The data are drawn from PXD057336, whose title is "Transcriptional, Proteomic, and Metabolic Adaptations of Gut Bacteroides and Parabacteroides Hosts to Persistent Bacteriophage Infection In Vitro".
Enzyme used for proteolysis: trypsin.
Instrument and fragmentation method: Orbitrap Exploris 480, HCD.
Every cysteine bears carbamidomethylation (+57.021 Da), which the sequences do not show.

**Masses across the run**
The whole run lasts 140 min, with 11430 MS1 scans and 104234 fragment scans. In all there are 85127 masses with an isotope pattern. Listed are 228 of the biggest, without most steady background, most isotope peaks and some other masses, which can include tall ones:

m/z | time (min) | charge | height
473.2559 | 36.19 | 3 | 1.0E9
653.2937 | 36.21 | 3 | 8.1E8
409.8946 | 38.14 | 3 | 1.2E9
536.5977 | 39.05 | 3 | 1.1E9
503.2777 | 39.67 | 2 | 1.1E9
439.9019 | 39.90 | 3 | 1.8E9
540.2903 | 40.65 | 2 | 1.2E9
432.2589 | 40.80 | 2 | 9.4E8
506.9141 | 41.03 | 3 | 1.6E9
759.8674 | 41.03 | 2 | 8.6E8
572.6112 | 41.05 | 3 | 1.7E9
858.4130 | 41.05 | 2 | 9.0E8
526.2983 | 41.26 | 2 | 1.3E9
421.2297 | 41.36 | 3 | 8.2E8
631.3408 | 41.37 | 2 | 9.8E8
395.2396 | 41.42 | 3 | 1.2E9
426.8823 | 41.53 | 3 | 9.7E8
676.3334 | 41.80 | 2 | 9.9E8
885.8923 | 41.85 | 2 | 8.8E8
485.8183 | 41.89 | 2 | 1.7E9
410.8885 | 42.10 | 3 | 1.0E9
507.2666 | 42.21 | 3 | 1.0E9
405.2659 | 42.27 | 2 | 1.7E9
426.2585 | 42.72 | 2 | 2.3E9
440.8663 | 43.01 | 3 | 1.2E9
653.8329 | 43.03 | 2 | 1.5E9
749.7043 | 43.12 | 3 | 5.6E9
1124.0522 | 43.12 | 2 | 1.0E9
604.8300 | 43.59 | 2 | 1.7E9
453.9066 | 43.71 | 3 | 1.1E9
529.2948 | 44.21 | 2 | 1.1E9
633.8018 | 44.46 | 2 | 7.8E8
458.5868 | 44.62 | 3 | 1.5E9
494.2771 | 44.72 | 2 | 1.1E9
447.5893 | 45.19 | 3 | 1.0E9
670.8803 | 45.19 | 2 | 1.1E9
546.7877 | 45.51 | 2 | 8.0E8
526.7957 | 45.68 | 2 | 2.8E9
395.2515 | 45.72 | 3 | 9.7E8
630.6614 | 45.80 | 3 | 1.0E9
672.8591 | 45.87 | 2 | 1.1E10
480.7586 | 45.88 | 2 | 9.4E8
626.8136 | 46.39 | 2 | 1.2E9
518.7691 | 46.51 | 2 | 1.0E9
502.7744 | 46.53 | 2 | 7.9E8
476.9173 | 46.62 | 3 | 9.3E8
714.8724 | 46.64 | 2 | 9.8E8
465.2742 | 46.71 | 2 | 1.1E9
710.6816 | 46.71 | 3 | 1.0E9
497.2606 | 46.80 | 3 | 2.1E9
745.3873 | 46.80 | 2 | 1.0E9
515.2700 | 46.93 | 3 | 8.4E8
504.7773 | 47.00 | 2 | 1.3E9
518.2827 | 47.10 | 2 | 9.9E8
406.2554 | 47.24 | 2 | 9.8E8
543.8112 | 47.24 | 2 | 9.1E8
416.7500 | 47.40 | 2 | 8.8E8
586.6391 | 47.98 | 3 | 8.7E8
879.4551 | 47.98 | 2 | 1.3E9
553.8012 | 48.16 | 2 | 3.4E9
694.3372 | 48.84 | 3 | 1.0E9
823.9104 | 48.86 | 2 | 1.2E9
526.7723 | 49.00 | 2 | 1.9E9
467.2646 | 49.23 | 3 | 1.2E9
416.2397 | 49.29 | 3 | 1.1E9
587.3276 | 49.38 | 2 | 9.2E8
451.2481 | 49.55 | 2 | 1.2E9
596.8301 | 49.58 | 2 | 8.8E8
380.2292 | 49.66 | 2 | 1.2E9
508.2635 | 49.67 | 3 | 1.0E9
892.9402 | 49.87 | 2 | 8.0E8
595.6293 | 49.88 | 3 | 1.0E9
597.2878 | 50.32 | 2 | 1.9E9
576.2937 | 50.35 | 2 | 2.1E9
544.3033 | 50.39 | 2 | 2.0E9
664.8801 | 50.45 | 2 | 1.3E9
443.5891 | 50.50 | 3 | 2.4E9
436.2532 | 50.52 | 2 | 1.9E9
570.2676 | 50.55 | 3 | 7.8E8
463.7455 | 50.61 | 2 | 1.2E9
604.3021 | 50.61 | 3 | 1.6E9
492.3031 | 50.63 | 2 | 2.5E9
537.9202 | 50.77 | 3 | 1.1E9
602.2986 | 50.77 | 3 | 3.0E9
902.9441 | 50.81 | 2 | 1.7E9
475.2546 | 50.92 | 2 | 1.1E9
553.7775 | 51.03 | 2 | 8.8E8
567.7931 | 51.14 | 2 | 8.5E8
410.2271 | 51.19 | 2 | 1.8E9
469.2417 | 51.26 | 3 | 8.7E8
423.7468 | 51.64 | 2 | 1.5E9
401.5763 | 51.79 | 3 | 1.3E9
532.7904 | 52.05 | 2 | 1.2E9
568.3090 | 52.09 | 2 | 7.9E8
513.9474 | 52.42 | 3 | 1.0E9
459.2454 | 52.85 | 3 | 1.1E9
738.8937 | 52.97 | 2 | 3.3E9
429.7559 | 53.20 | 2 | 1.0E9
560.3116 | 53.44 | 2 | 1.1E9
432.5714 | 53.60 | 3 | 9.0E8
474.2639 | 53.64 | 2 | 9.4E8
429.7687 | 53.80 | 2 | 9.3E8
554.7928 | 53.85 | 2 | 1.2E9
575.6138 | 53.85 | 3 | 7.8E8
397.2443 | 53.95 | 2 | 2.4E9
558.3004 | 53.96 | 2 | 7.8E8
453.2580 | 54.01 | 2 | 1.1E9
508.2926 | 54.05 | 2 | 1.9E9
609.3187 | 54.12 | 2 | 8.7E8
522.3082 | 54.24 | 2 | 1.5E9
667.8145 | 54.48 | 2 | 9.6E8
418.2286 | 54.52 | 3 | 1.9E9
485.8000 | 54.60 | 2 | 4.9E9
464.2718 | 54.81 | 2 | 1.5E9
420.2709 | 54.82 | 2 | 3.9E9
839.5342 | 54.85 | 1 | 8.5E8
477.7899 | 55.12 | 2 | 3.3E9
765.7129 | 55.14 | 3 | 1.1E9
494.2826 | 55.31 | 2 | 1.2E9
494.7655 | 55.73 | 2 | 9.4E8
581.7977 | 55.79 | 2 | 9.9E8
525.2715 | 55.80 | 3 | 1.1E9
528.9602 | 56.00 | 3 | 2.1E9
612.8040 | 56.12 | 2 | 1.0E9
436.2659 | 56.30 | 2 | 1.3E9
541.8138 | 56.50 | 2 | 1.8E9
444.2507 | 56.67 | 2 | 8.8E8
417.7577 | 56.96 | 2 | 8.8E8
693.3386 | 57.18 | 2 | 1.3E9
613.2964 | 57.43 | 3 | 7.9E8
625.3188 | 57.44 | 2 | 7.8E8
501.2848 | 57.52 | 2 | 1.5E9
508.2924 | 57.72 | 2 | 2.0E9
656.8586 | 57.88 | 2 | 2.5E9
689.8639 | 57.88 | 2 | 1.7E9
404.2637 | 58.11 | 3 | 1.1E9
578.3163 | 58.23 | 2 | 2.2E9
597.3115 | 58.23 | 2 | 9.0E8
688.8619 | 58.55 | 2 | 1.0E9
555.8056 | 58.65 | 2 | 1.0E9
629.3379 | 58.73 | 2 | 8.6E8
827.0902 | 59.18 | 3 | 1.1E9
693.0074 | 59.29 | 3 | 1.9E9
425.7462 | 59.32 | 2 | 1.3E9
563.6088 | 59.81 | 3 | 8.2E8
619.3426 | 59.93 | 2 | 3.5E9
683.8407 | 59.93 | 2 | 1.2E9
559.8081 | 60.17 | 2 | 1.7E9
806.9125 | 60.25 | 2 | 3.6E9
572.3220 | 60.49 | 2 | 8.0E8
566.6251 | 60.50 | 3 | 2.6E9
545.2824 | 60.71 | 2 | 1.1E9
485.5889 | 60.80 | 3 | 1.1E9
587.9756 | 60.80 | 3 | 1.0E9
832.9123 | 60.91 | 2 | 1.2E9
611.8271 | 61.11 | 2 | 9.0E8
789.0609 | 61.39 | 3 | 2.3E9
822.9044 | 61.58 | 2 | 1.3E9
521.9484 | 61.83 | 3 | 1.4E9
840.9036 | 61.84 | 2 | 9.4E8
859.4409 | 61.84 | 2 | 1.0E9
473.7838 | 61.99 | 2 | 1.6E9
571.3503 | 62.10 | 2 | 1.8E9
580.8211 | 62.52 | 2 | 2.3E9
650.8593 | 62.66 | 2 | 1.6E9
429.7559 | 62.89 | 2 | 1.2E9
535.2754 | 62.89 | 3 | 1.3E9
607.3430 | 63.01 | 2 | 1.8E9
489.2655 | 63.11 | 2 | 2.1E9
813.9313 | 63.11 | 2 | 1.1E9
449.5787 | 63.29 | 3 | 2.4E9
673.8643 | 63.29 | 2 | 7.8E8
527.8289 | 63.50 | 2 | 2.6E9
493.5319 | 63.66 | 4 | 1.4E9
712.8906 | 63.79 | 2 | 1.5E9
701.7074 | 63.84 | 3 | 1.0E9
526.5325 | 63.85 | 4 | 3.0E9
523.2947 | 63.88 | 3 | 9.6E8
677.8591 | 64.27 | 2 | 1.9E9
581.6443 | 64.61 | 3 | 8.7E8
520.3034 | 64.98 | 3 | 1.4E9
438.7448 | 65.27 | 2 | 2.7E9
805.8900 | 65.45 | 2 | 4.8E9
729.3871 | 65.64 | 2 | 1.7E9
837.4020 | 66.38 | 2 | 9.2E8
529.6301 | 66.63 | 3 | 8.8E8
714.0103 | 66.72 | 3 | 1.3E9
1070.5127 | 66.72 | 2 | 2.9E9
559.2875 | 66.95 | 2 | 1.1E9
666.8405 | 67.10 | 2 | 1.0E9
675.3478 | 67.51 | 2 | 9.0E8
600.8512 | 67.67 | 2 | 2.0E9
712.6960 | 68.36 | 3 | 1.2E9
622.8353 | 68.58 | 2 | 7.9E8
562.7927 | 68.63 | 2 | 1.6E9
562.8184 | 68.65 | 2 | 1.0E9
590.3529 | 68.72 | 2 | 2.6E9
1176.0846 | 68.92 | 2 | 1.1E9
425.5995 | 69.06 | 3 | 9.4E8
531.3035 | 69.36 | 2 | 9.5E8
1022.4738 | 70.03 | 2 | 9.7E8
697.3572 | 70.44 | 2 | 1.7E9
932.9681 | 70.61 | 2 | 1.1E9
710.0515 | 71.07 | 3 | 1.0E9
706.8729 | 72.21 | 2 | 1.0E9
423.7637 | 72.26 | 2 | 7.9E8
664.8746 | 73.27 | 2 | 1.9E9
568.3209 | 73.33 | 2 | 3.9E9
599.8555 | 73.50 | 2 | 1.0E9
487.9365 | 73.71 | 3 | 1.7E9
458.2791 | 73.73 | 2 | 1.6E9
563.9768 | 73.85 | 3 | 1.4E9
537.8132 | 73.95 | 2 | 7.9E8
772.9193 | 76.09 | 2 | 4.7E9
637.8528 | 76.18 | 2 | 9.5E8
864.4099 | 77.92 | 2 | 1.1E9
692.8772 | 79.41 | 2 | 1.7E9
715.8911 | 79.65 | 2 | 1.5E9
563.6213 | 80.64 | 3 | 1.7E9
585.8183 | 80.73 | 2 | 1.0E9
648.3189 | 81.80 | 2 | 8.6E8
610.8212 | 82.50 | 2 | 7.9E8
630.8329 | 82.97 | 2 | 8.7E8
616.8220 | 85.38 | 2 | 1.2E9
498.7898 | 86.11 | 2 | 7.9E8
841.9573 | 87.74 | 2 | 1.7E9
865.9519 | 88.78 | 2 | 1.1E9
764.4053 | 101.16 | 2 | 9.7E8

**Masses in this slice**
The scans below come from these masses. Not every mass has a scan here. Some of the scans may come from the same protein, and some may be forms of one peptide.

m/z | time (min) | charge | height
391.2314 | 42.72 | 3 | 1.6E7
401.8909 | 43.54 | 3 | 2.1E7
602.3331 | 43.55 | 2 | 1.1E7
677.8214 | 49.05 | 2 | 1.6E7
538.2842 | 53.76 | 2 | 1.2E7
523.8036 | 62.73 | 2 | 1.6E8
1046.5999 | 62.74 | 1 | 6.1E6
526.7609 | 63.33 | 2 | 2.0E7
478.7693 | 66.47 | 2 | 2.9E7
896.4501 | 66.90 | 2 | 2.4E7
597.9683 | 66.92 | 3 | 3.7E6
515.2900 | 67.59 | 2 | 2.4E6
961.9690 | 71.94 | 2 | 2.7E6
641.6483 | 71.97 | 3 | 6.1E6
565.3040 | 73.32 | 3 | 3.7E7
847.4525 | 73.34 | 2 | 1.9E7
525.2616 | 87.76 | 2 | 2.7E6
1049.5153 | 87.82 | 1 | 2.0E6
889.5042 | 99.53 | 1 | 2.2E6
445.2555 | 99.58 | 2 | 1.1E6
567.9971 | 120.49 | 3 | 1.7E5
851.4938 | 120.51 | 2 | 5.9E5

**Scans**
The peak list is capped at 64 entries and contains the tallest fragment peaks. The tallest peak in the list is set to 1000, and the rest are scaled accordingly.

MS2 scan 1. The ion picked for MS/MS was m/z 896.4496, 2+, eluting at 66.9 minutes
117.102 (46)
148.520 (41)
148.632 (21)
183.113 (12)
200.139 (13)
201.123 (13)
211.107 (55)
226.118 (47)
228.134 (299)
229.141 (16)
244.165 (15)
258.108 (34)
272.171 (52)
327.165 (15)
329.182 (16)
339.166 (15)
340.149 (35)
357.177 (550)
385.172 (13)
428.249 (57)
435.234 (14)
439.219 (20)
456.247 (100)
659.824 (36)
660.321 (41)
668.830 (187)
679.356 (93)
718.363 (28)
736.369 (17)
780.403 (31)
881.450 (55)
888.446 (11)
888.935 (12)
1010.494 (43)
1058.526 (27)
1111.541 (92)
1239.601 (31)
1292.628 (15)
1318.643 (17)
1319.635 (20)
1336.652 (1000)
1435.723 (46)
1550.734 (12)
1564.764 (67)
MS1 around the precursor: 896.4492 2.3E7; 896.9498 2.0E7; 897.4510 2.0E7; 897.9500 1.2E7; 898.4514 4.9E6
Interpretation: VQEVPQTETTPFYPR
Probability correct: 99%
Other possibilities: none found
From: GDP-mannose 4,6-dehydratase (gmd_1, A0A6N2RN04, Bacteroides intestinalis)
Peak identities: a2 (200.139), b2-NH3 (211.107), internal-PQ (226.118), b2 (228.134), internal-QE (258.108), y2 (272.171), internal-PQT (327.165), a3 (329.182), b3-H2O (339.166), b3-NH3 (340.149), b3 (357.177), a4 (428.249), y3 (435.234), b4-NH3 (439.219), b4 (456.247), y11-H2O++ (659.824), y11-NH3++ (660.321), y11++ (668.830), y5 (679.356), y12++ (718.363), y6 (780.403), y7 (881.450), y8 (1010.494), y9 (1111.541), y10 (1239.601), y11-H2O (1318.643), y11-NH3 (1319.635), y11 (1336.652), y12 (1435.723), y13 (1564.764)

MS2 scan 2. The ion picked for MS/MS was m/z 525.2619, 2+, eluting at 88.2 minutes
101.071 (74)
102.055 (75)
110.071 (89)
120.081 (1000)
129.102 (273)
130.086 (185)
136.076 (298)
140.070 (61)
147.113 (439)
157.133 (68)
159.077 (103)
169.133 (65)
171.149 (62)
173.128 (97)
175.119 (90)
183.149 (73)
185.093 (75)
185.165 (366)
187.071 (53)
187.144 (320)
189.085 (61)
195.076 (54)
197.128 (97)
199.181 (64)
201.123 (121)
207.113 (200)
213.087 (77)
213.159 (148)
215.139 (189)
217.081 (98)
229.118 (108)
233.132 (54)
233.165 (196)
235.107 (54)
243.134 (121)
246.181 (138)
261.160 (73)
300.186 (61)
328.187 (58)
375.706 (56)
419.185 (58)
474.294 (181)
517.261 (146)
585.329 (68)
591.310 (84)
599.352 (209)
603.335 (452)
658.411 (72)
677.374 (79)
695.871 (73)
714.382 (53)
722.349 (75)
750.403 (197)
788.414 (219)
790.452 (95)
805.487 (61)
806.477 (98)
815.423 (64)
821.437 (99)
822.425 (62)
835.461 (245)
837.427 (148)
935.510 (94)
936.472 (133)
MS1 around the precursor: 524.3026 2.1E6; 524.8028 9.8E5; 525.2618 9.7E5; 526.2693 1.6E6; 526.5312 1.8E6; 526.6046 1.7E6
Interpretation: [Gln->pyro-Glu]-QTSFEDLVK
Probability correct: 99%
Other possibilities: none found
From: GDP-mannose 4,6-dehydratase (gmd_1, A0A6N2RN04, Bacteroides intestinalis)
Peak identities: imm Q (101.071), imm E (102.055), imm F (120.081), y1-H2O (129.102), y1-NH3 (130.086), y1 (147.113), a2 (185.093), b2-H2O (195.076), b2 (213.087), y2 (246.181), internal-DLV (328.187), y6++ (375.706), y4 (474.294), y5-H2O (585.329), y5 (603.335), y6 (750.403), y7 (837.427)

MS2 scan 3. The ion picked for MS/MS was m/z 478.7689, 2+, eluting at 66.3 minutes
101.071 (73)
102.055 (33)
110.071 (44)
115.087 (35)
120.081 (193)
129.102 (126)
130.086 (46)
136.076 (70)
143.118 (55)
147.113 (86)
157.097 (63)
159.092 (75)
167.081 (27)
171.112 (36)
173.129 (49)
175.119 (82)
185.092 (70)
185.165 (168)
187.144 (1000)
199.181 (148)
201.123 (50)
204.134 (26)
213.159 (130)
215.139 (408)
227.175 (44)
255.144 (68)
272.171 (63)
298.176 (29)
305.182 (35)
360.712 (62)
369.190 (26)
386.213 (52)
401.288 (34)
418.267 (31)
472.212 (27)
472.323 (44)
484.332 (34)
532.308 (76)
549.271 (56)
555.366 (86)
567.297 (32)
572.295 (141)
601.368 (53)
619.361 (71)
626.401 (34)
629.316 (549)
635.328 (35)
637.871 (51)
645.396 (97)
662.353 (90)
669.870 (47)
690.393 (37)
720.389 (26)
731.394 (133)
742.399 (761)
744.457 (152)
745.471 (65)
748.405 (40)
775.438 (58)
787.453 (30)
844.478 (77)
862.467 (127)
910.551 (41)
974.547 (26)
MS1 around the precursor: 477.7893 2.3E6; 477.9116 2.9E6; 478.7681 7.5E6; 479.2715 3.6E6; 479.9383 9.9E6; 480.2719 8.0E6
Interpretation: TLLGWNPR
Probability correct: 99%
Other possibilities: none found
From: GDP-mannose 4,6-dehydratase (gmd_1, A0A6N2RN04, Bacteroides intestinalis)
Peak identities: internal-LG-CO (143.118), imm W (159.092), internal-LG (171.112), y1 (175.119), a2 (187.144), internal-LL-CO (199.181), b2 (215.139), internal-LL (227.175), y2-NH3 (255.144), y2 (272.171), y3-NH3 (369.190), y3 (386.213), y4 (572.295), y5 (629.316), y6 (742.399)

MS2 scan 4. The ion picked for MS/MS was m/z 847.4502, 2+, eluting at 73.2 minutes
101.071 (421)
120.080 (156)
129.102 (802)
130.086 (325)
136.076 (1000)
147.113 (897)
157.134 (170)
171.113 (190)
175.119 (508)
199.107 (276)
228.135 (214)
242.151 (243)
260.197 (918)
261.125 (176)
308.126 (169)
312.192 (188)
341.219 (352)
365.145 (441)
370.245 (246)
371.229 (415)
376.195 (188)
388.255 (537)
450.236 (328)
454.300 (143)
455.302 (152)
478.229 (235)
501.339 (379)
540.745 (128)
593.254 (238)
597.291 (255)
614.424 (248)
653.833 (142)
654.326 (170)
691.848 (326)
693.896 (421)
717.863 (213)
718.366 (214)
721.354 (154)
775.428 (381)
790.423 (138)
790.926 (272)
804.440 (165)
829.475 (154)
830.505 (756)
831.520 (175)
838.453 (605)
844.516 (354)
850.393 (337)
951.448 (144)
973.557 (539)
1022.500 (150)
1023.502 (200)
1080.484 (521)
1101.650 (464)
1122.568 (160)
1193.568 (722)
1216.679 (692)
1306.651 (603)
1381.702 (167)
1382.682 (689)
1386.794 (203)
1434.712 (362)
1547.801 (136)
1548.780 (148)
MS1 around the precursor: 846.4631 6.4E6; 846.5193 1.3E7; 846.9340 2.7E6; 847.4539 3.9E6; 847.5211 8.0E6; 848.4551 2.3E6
Interpretation: SGYGLDKETELLQLK
Probability correct: 99%
Other possibilities: none found
From: Imidazolonepropionase (hutI, A0A4Q5HLB2, Bacteroides intestinalis)
Peak identities: imm Q (101.071), y1-H2O (129.102), y1-NH3 (130.086), imm Y (136.076), y1 (147.113), internal-GL (171.113), internal-LQ (242.151), y2 (260.197), b3 (308.126), b4 (365.145), y3-H2O (370.245), y3-NH3 (371.229), y3 (388.255), a5 (450.236), b5 (478.229), y4 (501.339), b10++ (540.745), b6 (593.254), b11++ (597.291), y5 (614.424), b12++ (653.833), y12++ (693.896), b13++ (717.863), b13++ isotope (718.366), b7 (721.354), y13++ (775.428), precursor-H2O++ (838.453), y7 (844.516), b8 (850.393), b9 (951.448), y8 (973.557), b10 (1080.484), y9 (1101.650), b11 (1193.568), y10 (1216.679), b12 (1306.651), y12 (1386.794), b13 (1434.712), b14 (1547.801)

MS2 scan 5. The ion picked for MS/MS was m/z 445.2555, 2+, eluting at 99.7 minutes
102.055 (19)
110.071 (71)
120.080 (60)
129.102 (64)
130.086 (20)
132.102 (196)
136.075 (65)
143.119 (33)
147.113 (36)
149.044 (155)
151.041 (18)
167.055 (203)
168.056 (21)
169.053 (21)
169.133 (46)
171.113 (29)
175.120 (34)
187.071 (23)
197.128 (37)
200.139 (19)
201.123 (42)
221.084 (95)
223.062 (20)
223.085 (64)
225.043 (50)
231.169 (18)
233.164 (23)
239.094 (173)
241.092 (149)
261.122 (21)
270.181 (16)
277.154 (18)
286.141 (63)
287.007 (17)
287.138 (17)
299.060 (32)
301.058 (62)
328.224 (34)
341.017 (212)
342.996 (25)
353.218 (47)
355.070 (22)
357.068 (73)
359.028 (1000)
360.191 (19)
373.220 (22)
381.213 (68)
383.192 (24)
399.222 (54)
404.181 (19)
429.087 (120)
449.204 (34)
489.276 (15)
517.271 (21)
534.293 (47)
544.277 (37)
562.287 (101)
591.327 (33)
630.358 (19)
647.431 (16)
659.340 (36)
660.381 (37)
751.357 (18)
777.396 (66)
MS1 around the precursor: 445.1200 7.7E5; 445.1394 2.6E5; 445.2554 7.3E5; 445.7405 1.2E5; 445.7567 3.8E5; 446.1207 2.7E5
Interpretation: EGVIYPVL
Probability correct: 99%
Other possibilities: none found
From: Imidazolonepropionase (hutI, A0A4Q5HLB2, Bacteroides intestinalis)
Peak identities: a1 (102.055), y1 (132.102), imm Y (136.075), b2 (187.071), y2 (231.169), b3 (286.141), y3 (328.224), b4-H2O (381.213), b4 (399.222), a5 (534.293), b5-H2O (544.277), b5 (562.287), b6 (659.340)

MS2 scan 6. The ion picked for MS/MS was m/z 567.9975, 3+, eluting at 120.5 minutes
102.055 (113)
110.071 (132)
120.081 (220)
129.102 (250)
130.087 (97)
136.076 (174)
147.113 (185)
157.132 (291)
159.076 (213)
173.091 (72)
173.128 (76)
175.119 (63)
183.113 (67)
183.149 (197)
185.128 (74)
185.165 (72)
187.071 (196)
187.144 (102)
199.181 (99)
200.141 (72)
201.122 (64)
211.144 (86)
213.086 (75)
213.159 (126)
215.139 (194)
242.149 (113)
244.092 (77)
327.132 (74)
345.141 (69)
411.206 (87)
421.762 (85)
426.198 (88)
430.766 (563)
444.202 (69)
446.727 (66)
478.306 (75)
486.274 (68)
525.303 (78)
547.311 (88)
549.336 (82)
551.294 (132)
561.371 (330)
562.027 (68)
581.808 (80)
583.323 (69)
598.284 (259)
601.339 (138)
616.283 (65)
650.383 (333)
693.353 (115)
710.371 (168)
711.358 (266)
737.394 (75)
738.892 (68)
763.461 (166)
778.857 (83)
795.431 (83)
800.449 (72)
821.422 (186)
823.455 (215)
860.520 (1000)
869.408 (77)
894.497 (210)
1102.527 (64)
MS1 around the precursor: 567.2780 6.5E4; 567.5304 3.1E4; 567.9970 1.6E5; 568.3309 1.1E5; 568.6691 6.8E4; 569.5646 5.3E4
Interpretation: DAGTVATLLPLTAFALK
Probability correct: 99%
Other possibilities: none found
From: Imidazolonepropionase (hutI, A0A4Q5HLB2, Bacteroides intestinalis)
Peak identities: imm F (120.081), y1-H2O (129.102), y1-NH3 (130.087), y1 (147.113), internal-AL-CO (157.132), a2 (159.076), internal-AT (173.091), internal-TV-CO (173.128), internal-TV-H2O (183.113), internal-LP-CO (183.149), internal-AL (185.128), b2 (187.071), internal-TL-CO (187.144), internal-TV (201.122), internal-LP (211.144), internal-TL (215.139), b3 (244.092), b4-H2O (327.132), b4 (345.141), y8-H2O++ (421.762), b5-H2O (426.198), y8++ (430.766), b5 (444.202), y4 (478.306), y5 (549.336), b7-H2O (598.284), b7 (616.283), y6 (650.383), b8-H2O (711.358), y7 (763.461), y8 (860.520)

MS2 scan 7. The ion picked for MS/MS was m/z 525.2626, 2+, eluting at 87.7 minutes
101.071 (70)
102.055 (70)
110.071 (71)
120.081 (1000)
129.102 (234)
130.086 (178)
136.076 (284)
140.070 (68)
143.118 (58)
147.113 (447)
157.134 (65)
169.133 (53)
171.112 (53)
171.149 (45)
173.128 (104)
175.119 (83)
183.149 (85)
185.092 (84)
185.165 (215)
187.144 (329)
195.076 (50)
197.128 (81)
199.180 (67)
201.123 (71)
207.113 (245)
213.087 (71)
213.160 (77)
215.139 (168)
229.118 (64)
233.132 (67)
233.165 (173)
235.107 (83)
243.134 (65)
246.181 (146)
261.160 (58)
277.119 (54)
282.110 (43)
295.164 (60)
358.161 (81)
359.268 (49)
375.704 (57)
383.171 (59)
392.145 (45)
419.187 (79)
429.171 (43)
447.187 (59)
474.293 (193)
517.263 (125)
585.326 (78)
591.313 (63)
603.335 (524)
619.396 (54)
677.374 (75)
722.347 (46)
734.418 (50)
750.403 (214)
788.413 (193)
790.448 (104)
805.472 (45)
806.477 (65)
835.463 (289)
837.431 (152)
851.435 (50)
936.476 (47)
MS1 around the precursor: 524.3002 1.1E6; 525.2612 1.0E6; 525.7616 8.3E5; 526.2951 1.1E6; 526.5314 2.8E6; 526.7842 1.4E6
The same precursor as scan 2 and at about the same time. The peaks in common include that scan's b2, y1, y2, y4, y5, y6, y6++ and y7.
Interpretation: [Gln->pyro-Glu]-QTSFEDLVK
Probability correct: 99%
Other possibilities: none found
From: GDP-mannose 4,6-dehydratase (gmd_1, A0A6N2RN04, Bacteroides intestinalis)
Peak identities: imm Q (101.071), imm E (102.055), imm F (120.081), y1-H2O (129.102), y1-NH3 (130.086), y1 (147.113), a2 (185.092), internal-LV-CO (185.165), b2-H2O (195.076), internal-DL-CO (201.123), internal-SF-CO (207.113), b2 (213.087), internal-LV (213.160), internal-DL (229.118), internal-SF (235.107), y2 (246.181), internal-FE (277.119), b3-H2O (282.110), internal-EDL (358.161), y3 (359.268), y6++ (375.704), internal-FED (392.145), b4 (447.187), y4 (474.293), y5-H2O (585.326), y5 (603.335), y6 (750.403), y7 (837.431)

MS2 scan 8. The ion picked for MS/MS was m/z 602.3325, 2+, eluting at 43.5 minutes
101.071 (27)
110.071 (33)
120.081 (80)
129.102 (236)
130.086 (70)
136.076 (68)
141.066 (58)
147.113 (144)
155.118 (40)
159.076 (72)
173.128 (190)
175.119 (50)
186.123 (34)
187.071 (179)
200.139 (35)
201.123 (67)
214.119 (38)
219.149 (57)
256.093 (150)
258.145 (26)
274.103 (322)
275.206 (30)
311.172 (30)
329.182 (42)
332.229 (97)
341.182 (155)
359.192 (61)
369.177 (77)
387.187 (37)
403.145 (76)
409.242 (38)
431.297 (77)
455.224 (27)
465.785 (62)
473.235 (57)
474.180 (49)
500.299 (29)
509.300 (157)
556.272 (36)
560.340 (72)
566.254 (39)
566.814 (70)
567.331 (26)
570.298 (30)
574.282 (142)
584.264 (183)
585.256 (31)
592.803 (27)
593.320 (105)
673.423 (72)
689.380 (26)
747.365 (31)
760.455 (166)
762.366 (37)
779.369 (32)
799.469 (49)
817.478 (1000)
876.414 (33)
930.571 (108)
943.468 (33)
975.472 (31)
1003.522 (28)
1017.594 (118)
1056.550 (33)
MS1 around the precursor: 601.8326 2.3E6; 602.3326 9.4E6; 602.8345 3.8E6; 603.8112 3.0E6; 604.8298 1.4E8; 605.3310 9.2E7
Interpretation: ADSIGSIEVGKK
Probability correct: 99%
Other possibilities: none found
From: Imidazolonepropionase (hutI, A0A4Q5HLB2, Bacteroides intestinalis)
Peak identities: y1-H2O (129.102), y1-NH3 (130.086), y1 (147.113), a2 (159.076), internal-SI-CO (173.128), internal-GK (186.123), b2 (187.071), internal-SI (201.123), b3-H2O (256.093), internal-SIG (258.145), b3 (274.103), y2 (275.206), y3 (332.229), a4 (359.192), b4-H2O (369.177), b4 (387.187), y8++ (409.242), y4 (431.297), y9++ (465.785), y10-H2O++ (500.299), y10++ (509.300), y5 (560.340), y11++ (566.814), y6 (673.423), y7 (760.455), y8-H2O (799.469), y8 (817.478), y10 (1017.594)

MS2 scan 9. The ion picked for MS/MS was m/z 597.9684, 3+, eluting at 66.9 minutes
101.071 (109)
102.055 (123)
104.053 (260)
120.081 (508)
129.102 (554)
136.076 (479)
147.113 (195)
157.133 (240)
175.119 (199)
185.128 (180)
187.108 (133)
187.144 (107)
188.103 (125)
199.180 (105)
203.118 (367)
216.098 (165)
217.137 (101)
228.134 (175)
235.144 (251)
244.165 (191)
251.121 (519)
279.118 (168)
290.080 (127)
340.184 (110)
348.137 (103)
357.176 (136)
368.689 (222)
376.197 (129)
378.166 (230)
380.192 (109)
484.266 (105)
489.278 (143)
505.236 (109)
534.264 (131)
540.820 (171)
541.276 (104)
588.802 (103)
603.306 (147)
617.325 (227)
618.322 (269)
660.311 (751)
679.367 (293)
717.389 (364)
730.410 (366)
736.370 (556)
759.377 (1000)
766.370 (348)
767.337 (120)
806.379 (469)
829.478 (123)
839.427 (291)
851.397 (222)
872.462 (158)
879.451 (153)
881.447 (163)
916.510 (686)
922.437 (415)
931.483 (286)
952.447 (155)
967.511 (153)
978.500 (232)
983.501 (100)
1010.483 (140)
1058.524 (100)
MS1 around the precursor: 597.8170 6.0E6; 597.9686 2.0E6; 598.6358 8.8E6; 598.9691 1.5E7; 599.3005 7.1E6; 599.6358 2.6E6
The same neutral mass as scan 1, in a different charge state and at about the same time. The peaks in common include scan 1's b2, b3, y5, y7 and y8.
Interpretation: VQEVPQTETTPFYPR
Probability correct: 90%
Other possibilities: none found
From: GDP-mannose 4,6-dehydratase (gmd_1, A0A6N2RN04, Bacteroides intestinalis)
Peak identities: imm Q (101.071), imm E (102.055), imm F (120.081), imm Y (136.076), y1 (175.119), b2 (228.134), y5++ (340.184), b3 (357.176), y11-NH3++ (660.311), y5 (679.367), y7 (881.447), y8 (1010.483)
Likely interfering peptide: QRPYDVIADPTMYPK, charge 3, m/z 598.63; its peaks: y1 (147.113), y2 (244.165), y6 (736.370), b6 (759.377), y7 (851.397), b7 (872.462), y8 (922.437), b9 (1058.524)

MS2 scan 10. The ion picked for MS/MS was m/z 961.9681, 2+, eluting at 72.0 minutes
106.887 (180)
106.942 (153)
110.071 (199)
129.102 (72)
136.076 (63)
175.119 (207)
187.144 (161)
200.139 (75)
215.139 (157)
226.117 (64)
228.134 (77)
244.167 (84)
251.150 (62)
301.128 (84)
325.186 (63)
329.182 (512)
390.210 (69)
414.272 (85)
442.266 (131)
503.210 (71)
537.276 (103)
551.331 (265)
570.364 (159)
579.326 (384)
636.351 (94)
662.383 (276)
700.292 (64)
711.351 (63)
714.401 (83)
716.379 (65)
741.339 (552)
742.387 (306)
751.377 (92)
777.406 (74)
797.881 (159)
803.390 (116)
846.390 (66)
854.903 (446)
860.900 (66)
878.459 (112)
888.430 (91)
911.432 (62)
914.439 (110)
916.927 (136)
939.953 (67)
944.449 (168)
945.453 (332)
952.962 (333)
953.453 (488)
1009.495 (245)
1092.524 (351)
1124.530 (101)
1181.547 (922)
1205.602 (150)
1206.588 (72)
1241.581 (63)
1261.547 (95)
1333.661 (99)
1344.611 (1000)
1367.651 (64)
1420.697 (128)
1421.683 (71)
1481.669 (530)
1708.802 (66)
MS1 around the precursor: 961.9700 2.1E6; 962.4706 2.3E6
Interpretation: TINLHYGDMTDSSSLIR
Probability correct: 99%
Other possibilities: none found
From: GDP-mannose 4,6-dehydratase (gmd_1, A0A6N2RN04, Bacteroides intestinalis)
Peak identities: imm H (110.071), imm Y (136.076), y1 (175.119), a2 (187.144), internal-IN-CO (200.139), b2 (215.139), internal-IN (228.134), internal-LH (251.150), internal-HY (301.128), b3 (329.182), a4 (414.272), b4 (442.266), a5 (551.331), b5 (579.326), y6 (662.383), y13++ (741.339), b6 (742.387), y7 (777.406), y14++ (797.881), y15-NH3++ (846.390), y15++ (854.903), y8 (878.459), b8 (914.439), precursor-H2O++ (952.962), precursor-NH3++ (953.453), y9 (1009.495), y10 (1124.530), y11 (1181.547), b11 (1261.547), y12 (1344.611), y13 (1481.669), y15 (1708.802)

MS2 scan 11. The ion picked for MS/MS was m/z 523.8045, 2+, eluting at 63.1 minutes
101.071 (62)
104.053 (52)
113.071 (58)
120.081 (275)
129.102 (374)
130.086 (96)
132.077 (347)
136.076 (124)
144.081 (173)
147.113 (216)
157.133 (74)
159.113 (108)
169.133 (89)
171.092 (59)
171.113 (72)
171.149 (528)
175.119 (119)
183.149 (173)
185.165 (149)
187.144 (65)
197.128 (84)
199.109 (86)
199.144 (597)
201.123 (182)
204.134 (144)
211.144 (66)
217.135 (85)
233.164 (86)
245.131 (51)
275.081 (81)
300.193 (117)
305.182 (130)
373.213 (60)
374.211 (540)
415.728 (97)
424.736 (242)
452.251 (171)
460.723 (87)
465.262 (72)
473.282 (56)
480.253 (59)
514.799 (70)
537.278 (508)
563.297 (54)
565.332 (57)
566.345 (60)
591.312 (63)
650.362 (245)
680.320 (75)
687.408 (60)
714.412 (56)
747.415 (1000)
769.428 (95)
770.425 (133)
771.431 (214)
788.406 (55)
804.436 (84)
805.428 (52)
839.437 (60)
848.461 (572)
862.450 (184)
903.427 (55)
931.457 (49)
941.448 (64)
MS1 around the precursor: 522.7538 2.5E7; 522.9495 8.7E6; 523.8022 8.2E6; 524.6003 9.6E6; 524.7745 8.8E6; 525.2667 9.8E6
Interpretation: VVTPIGFSAR
Probability correct: 99%
Other possibilities: none found
From: Imidazolonepropionase (hutI, A0A4Q5HLB2, Bacteroides intestinalis)
Peak identities: imm F (120.081), internal-IG (171.113), a2 (171.149), y1 (175.119), internal-PI-CO (183.149), internal-TP (199.109), b2 (199.144), internal-VT (201.123), internal-PI (211.144), b3 (300.193), y7++ (374.211), y8-H2O++ (415.728), y8++ (424.736), y9-H2O++ (465.262), y4 (480.253), precursor-H2O++ (514.799), y5 (537.278), y6 (650.362), b7 (714.412), y7 (747.415), y8 (848.461)
Likely interfering peptide: NCGFIFTGK, charge 2, m/z 522.25; its peaks: y1 (147.113), y2 (204.134), b2 (275.081), y3 (305.182), y4 (452.251), y5 (565.332), y7 (769.428)

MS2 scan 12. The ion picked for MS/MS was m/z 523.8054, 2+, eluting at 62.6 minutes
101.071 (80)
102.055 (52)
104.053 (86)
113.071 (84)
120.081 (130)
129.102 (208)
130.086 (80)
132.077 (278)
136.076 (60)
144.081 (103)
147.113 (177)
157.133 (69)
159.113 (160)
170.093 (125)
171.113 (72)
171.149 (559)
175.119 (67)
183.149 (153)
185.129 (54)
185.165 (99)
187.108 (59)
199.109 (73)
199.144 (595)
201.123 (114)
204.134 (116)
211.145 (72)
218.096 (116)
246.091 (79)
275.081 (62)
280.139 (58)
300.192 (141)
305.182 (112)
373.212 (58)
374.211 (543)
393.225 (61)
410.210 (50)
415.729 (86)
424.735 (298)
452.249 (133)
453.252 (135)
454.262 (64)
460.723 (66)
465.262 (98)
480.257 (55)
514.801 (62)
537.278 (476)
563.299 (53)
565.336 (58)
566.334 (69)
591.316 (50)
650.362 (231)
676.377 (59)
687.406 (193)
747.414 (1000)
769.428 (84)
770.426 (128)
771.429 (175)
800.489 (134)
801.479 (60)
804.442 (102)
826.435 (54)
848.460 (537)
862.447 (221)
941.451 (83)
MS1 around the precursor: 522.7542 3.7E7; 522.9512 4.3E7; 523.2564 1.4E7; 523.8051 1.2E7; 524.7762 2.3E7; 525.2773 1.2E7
Same precursor as scan 11 and at about the same time. Recurring here: that scan's y1, y4, y5, y6, y7, y7++, y8 and y8++.
Interpretation: VVTPIGFSAR
Probability correct: 99%
Other possibilities: none found
From: Imidazolonepropionase (hutI, A0A4Q5HLB2, Bacteroides intestinalis)
Peak identities: imm F (120.081), internal-IG (171.113), a2 (171.149), y1 (175.119), internal-PI-CO (183.149), internal-TP (199.109), b2 (199.144), internal-VT (201.123), internal-PI (211.145), b3 (300.192), y7++ (374.211), y8-H2O++ (415.729), y8++ (424.735), y9-H2O++ (465.262), y4 (480.257), precursor-H2O++ (514.801), y5 (537.278), y6 (650.362), y7 (747.414), y8 (848.460)
Likely interfering peptide: NCGFIFTGK, charge 2, m/z 522.25; its peaks: y1 (147.113), y2 (204.134), b2 (275.081), y3 (305.182), y4 (452.249), y5 (565.336), y7 (769.428)

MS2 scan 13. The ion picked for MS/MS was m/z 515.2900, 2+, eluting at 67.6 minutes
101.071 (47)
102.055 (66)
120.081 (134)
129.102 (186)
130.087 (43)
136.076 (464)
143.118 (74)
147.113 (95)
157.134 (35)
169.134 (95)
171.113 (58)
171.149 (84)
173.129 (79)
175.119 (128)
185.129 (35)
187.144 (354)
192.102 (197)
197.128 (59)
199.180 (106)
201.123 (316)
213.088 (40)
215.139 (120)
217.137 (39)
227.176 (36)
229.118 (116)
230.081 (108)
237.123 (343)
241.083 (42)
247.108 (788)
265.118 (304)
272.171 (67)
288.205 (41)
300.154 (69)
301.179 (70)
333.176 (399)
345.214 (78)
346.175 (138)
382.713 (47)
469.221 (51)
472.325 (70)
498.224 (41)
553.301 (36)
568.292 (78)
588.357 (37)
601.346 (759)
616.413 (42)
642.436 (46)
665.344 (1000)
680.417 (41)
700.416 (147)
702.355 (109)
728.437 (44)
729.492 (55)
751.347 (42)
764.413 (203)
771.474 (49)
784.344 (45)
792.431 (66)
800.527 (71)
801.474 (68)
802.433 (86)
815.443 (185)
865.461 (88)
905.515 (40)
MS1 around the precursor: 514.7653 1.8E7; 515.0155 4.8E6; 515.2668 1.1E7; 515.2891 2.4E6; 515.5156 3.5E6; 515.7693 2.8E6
Interpretation: TLLGWNPTK
Probability correct: 90%
Other possibilities: none found
From: a variant or close relative of GDP-mannose 4,6-dehydratase (gmd_1, A0A6N2RN04, Bacteroides intestinalis)
Peak identities: y1-H2O (129.102), y1-NH3 (130.087), y1 (147.113), a2 (187.144), b2-H2O (197.128), b2 (215.139), y3 (345.214), y6 (702.355), b7-H2O (764.413), y7 (815.443), b8-H2O (865.461)

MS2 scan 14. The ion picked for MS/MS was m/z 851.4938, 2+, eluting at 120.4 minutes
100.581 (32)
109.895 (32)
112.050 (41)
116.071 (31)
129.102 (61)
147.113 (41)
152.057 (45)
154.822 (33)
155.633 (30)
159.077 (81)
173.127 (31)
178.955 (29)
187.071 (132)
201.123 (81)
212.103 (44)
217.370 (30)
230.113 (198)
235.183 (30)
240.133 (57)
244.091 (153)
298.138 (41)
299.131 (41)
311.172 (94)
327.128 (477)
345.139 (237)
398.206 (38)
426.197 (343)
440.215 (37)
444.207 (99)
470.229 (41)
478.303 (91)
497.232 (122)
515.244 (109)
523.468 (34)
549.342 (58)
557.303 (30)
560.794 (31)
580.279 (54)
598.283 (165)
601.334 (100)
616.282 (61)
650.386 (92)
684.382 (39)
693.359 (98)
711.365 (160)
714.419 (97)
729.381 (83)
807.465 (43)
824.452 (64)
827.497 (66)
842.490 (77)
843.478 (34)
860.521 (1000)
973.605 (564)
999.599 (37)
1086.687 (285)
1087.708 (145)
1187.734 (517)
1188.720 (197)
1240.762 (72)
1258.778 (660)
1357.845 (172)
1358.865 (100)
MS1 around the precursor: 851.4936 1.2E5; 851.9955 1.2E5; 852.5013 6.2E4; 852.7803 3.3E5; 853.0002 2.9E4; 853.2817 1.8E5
Same neutral mass as scan 6, in a different charge state and at about the same time. Shared peaks include that scan's b3, b4, b5, y1, y4, y5, y6 and y8.
Interpretation: DAGTVATLLPLTAFALK
Probability correct: 99%
Other possibilities: none found
From: Imidazolonepropionase (hutI, A0A4Q5HLB2, Bacteroides intestinalis)
Peak identities: y1-H2O (129.102), y1 (147.113), a2 (159.077), internal-TV-CO (173.127), b2 (187.071), internal-TV (201.123), internal-AGT-H2O (212.103), internal-AGT (230.113), b3 (244.091), b4-H2O (327.128), b4 (345.139), b5-H2O (426.197), b5 (444.207), y4 (478.303), b6-H2O (497.232), b6 (515.244), y5 (549.342), b7-H2O (598.283), internal-PLTAFA (601.334), y6 (650.386), b8-H2O (711.365), b8 (729.381), b9-H2O (824.452), precursor-H2O++ (842.490), y8 (860.521), y9 (973.605), y10 (1086.687), y11 (1187.734), y12-H2O (1240.762), y12 (1258.778), y13 (1357.845)

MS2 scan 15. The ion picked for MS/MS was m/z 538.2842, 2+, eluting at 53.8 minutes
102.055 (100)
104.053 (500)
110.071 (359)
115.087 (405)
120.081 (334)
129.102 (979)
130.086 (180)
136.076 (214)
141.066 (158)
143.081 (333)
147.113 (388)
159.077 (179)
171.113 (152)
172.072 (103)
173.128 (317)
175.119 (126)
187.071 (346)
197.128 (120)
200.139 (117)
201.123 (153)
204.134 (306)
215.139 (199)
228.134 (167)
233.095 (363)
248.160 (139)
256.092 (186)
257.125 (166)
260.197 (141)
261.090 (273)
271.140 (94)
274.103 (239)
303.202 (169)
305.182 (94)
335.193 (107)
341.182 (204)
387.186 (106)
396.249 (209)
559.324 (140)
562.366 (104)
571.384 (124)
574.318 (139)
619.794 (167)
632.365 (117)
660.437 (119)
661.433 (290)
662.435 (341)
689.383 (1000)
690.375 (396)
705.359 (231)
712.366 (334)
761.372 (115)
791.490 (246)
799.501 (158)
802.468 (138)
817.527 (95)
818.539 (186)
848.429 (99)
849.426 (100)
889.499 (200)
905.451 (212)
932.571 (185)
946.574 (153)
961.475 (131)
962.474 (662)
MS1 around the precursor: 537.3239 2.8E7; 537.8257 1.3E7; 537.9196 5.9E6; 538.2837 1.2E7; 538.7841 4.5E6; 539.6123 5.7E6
Against scan 8, the neutral mass is about 128.10 Da lighter. Shared peaks include scan 8's b2, b3, b4 and y1. Moved by the same mass: that scan's y3 to 204.134 (y2 here), y4 to 303.202 (y3 here), y7 to 632.365 (y6 here), y8 to 689.383 (y7 here), y10 to 889.499 (y9 here).
Interpretation: ADSIGSIEVGK
Probability correct: 99%
Other possibilities: none found
From: Imidazolonepropionase (hutI, A0A4Q5HLB2, Bacteroides intestinalis)
Peak identities: imm E (102.055), y1-H2O (129.102), y1-NH3 (130.086), y1 (147.113), a2 (159.077), b2 (187.071), y2 (204.134), b3-H2O (256.092), b3 (274.103), y3 (303.202), b4 (387.186), y6 (632.365), y7 (689.383), y8 (802.468), y9 (889.499)

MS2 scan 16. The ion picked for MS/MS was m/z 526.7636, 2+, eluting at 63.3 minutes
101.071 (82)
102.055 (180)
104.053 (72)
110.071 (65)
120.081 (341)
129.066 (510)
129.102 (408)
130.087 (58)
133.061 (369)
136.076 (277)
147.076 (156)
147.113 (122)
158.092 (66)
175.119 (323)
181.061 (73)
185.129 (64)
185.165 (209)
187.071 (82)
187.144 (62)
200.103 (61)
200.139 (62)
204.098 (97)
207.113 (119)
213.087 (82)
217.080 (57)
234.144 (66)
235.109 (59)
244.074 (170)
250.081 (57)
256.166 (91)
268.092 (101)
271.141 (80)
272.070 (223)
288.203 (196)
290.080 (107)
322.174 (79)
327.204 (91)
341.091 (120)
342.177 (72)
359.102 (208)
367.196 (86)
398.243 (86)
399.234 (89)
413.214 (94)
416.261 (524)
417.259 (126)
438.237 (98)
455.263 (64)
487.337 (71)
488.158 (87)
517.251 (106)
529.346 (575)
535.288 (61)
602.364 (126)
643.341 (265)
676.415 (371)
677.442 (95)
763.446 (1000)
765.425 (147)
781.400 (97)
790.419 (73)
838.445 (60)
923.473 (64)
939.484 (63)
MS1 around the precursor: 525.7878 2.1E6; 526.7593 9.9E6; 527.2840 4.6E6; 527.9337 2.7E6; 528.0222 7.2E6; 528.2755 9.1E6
Interpretation: ECSFIQLR
Probability correct: 99%
Other possibilities: none found
From: Imidazolonepropionase (hutI, A0A4Q5HLB2, Bacteroides intestinalis)
Peak identities: imm Q (101.071), a1 (102.055), imm F (120.081), y1-NH3 (158.092), y1 (175.119), internal-SF-CO (207.113), internal-SF (235.109), b2-H2O (272.070), y2 (288.203), b2 (290.080), b3-H2O (359.102), y3-NH3 (399.234), y3 (416.261), y4 (529.346), y5 (676.415), y6 (763.446), y7 (923.473)

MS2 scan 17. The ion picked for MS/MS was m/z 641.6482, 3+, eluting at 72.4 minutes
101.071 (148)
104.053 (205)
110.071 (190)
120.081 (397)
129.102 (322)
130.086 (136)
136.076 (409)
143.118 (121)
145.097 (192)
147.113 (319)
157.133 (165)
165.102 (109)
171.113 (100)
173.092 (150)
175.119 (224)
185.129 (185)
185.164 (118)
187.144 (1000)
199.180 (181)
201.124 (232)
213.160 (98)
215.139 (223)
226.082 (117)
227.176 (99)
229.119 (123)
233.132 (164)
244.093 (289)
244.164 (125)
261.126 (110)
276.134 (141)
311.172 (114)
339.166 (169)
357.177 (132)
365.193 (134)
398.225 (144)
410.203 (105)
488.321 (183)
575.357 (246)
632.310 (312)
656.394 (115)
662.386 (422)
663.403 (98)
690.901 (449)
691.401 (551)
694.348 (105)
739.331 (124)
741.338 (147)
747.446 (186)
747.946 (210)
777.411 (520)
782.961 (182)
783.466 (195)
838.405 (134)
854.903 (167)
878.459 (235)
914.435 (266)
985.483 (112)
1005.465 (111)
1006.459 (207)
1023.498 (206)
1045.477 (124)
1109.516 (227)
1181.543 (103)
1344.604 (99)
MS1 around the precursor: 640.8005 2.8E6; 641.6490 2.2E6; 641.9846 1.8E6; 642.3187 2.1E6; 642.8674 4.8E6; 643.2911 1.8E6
The same neutral mass as scan 10, in a different charge state and at about the same time. Recurring here: scan 10's y1, y6, y7, y8, y11, y12, y13++ and y15++.
Interpretation: TINLHYGDMTDSSSLIR
Probability correct: 99%
Other possibilities: none found
From: GDP-mannose 4,6-dehydratase (gmd_1, A0A6N2RN04, Bacteroides intestinalis)
Peak identities: imm M (104.053), imm H (110.071), imm Y (136.076), y1 (175.119), a2 (187.144), b2 (215.139), b3-H2O (311.172), internal-NLH (365.193), y4 (488.321), y5 (575.357), y6 (662.386), y13++ (741.338), y7 (777.411), y15++ (854.903), y8 (878.459), b8 (914.435), b9 (1045.477), y11 (1181.543), y12 (1344.604)

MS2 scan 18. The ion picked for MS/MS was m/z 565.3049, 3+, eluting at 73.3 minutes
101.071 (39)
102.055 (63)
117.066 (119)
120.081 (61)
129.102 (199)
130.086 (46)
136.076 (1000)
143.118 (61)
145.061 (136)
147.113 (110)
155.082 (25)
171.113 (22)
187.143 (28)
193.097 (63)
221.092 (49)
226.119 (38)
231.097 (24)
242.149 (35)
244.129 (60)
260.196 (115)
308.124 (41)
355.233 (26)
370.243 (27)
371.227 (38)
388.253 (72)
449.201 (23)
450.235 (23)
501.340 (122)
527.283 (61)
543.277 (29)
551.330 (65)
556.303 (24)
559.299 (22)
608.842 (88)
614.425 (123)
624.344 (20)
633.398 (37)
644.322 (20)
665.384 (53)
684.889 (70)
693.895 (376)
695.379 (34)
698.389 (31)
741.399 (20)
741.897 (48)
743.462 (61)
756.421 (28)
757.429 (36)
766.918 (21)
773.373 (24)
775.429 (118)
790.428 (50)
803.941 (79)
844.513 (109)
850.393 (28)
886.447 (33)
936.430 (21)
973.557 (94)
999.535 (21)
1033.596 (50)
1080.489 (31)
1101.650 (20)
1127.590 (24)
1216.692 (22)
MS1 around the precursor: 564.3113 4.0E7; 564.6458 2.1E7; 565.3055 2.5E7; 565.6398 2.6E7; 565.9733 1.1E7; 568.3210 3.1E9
Same neutral mass as scan 4, at another charge and at about the same time. Shared peaks include scan 4's y3, y4, y5, y7, y8, y9, y12++ and y13++.
Interpretation: SGYGLDKETELLQLK
Probability correct: 99%
Other possibilities: none found
From: Imidazolonepropionase (hutI, A0A4Q5HLB2, Bacteroides intestinalis)
Peak identities: imm Q (101.071), imm E (102.055), a2 (117.066), y1-H2O (129.102), y1-NH3 (130.086), imm Y (136.076), internal-GL-CO (143.118), b2 (145.061), y1 (147.113), internal-GL (171.113), internal-GY-CO (193.097), internal-GY (221.092), internal-ET (231.097), internal-LQ (242.149), internal-DK (244.129), y2 (260.196), b3 (308.124), internal-LLQ (355.233), y3-H2O (370.243), y3-NH3 (371.227), y3 (388.253), internal-YGLD (449.201), y4 (501.340), y9++ (551.330), precursor-H2O+++ (559.299), y10++ (608.842), y5 (614.425), y11++ (665.384), y12-H2O++ (684.889), y12++ (693.895), y6 (743.462), y13-NH3++ (766.918), y13++ (775.429), y14++ (803.941), y7 (844.513), b8 (850.393), y8 (973.557), b10 (1080.489), y9 (1101.650)

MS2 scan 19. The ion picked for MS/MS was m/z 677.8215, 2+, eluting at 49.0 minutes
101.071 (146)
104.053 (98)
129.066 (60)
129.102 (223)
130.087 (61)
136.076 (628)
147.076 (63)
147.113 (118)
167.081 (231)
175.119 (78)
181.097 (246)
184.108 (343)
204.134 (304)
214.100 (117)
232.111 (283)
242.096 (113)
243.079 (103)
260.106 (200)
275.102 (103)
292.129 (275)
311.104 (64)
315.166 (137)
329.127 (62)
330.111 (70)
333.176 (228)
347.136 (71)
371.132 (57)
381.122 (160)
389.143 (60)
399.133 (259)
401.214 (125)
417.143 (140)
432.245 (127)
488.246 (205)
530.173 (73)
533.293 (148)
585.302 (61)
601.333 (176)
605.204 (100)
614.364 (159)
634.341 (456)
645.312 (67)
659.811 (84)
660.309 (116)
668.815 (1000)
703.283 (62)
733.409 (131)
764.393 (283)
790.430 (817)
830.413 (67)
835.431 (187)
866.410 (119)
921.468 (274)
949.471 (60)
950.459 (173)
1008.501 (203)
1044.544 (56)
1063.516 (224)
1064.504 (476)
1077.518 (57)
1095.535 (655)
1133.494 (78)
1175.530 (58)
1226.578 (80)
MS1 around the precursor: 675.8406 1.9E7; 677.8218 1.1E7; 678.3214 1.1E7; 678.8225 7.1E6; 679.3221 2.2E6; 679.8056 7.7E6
Interpretation: QMSSMGVTTVEGK
Probability correct: 99%
Other possibilities: none found
From: Imidazolonepropionase (hutI, A0A4Q5HLB2, Bacteroides intestinalis)
Peak identities: a1 (101.071), imm M (104.053), y1-H2O (129.102), y1-NH3 (130.087), y1 (147.113), y2 (204.134), a2 (232.111), b2-H2O (242.096), b2-NH3 (243.079), b2 (260.106), y3-H2O (315.166), b3-H2O (329.127), b3-NH3 (330.111), y3 (333.176), b3 (347.136), b4-NH3 (417.143), y4 (432.245), y5 (533.293), b6-NH3 (605.204), y6 (634.341), precursor-H2O++ (668.815), b7-H2O (703.283), y7 (733.409), y8 (790.430), y9 (921.468), y10 (1008.501), y11-H2O (1077.518), y11 (1095.535), b11-H2O (1133.494), y12 (1226.578)

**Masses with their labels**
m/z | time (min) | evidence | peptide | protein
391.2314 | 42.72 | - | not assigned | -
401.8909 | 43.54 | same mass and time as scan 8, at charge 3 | ADSIGSIEVGKK | hutI
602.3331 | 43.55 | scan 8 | ADSIGSIEVGKK | hutI
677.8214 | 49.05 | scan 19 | QMSSMGVTTVEGK | hutI
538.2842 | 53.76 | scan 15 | ADSIGSIEVGK | hutI
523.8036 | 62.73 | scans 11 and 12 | VVTPIGFSAR | hutI
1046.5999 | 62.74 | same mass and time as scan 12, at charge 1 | VVTPIGFSAR | hutI
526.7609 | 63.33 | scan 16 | ECSFIQLR | hutI
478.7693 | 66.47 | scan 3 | TLLGWNPR | GDP-mannose 4,6-dehydratase (A0A6N2RN04)
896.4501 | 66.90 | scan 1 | VQEVPQTETTPFYPR | GDP-mannose 4,6-dehydratase (A0A6N2RN04)
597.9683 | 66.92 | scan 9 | VQEVPQTETTPFYPR | GDP-mannose 4,6-dehydratase (A0A6N2RN04)
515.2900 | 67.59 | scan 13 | TLLGWNPTK | a variant or close relative of GDP-mannose 4,6-dehydratase (A0A6N2RN04)
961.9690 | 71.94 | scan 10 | TINLHYGDMTDSSSLIR | GDP-mannose 4,6-dehydratase (A0A6N2RN04)
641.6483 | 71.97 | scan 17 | TINLHYGDMTDSSSLIR | GDP-mannose 4,6-dehydratase (A0A6N2RN04)
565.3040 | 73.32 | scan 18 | SGYGLDKETELLQLK | hutI
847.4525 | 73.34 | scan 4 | SGYGLDKETELLQLK | hutI
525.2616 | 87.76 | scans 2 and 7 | [Gln->pyro-Glu]-QTSFEDLVK | GDP-mannose 4,6-dehydratase (A0A6N2RN04)
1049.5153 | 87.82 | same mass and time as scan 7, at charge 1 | [Gln->pyro-Glu]-QTSFEDLVK | GDP-mannose 4,6-dehydratase (A0A6N2RN04)
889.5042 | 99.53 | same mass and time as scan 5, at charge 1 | EGVIYPVL | hutI
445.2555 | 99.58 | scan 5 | EGVIYPVL | hutI
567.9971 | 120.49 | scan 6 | DAGTVATLLPLTAFALK | hutI
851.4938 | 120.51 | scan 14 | DAGTVATLLPLTAFALK | hutI

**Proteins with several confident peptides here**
- Scans 1, 2, 3, 7, 9, 10, 13 and 17: 5 peptides of GDP-mannose 4,6-dehydratase (gmd_1, A0A6N2RN04, Bacteroides intestinalis) or of its close relatives.
- Scans 4, 5, 6, 8, 11, 12, 14, 15, 16, 18 and 19: 8 peptides of Imidazolonepropionase (hutI, A0A4Q5HLB2, Bacteroides intestinalis). These scans cover residues 12-21, 121-128, 137-164, 289-305, 370-381 and 410-417 of its 417 residues.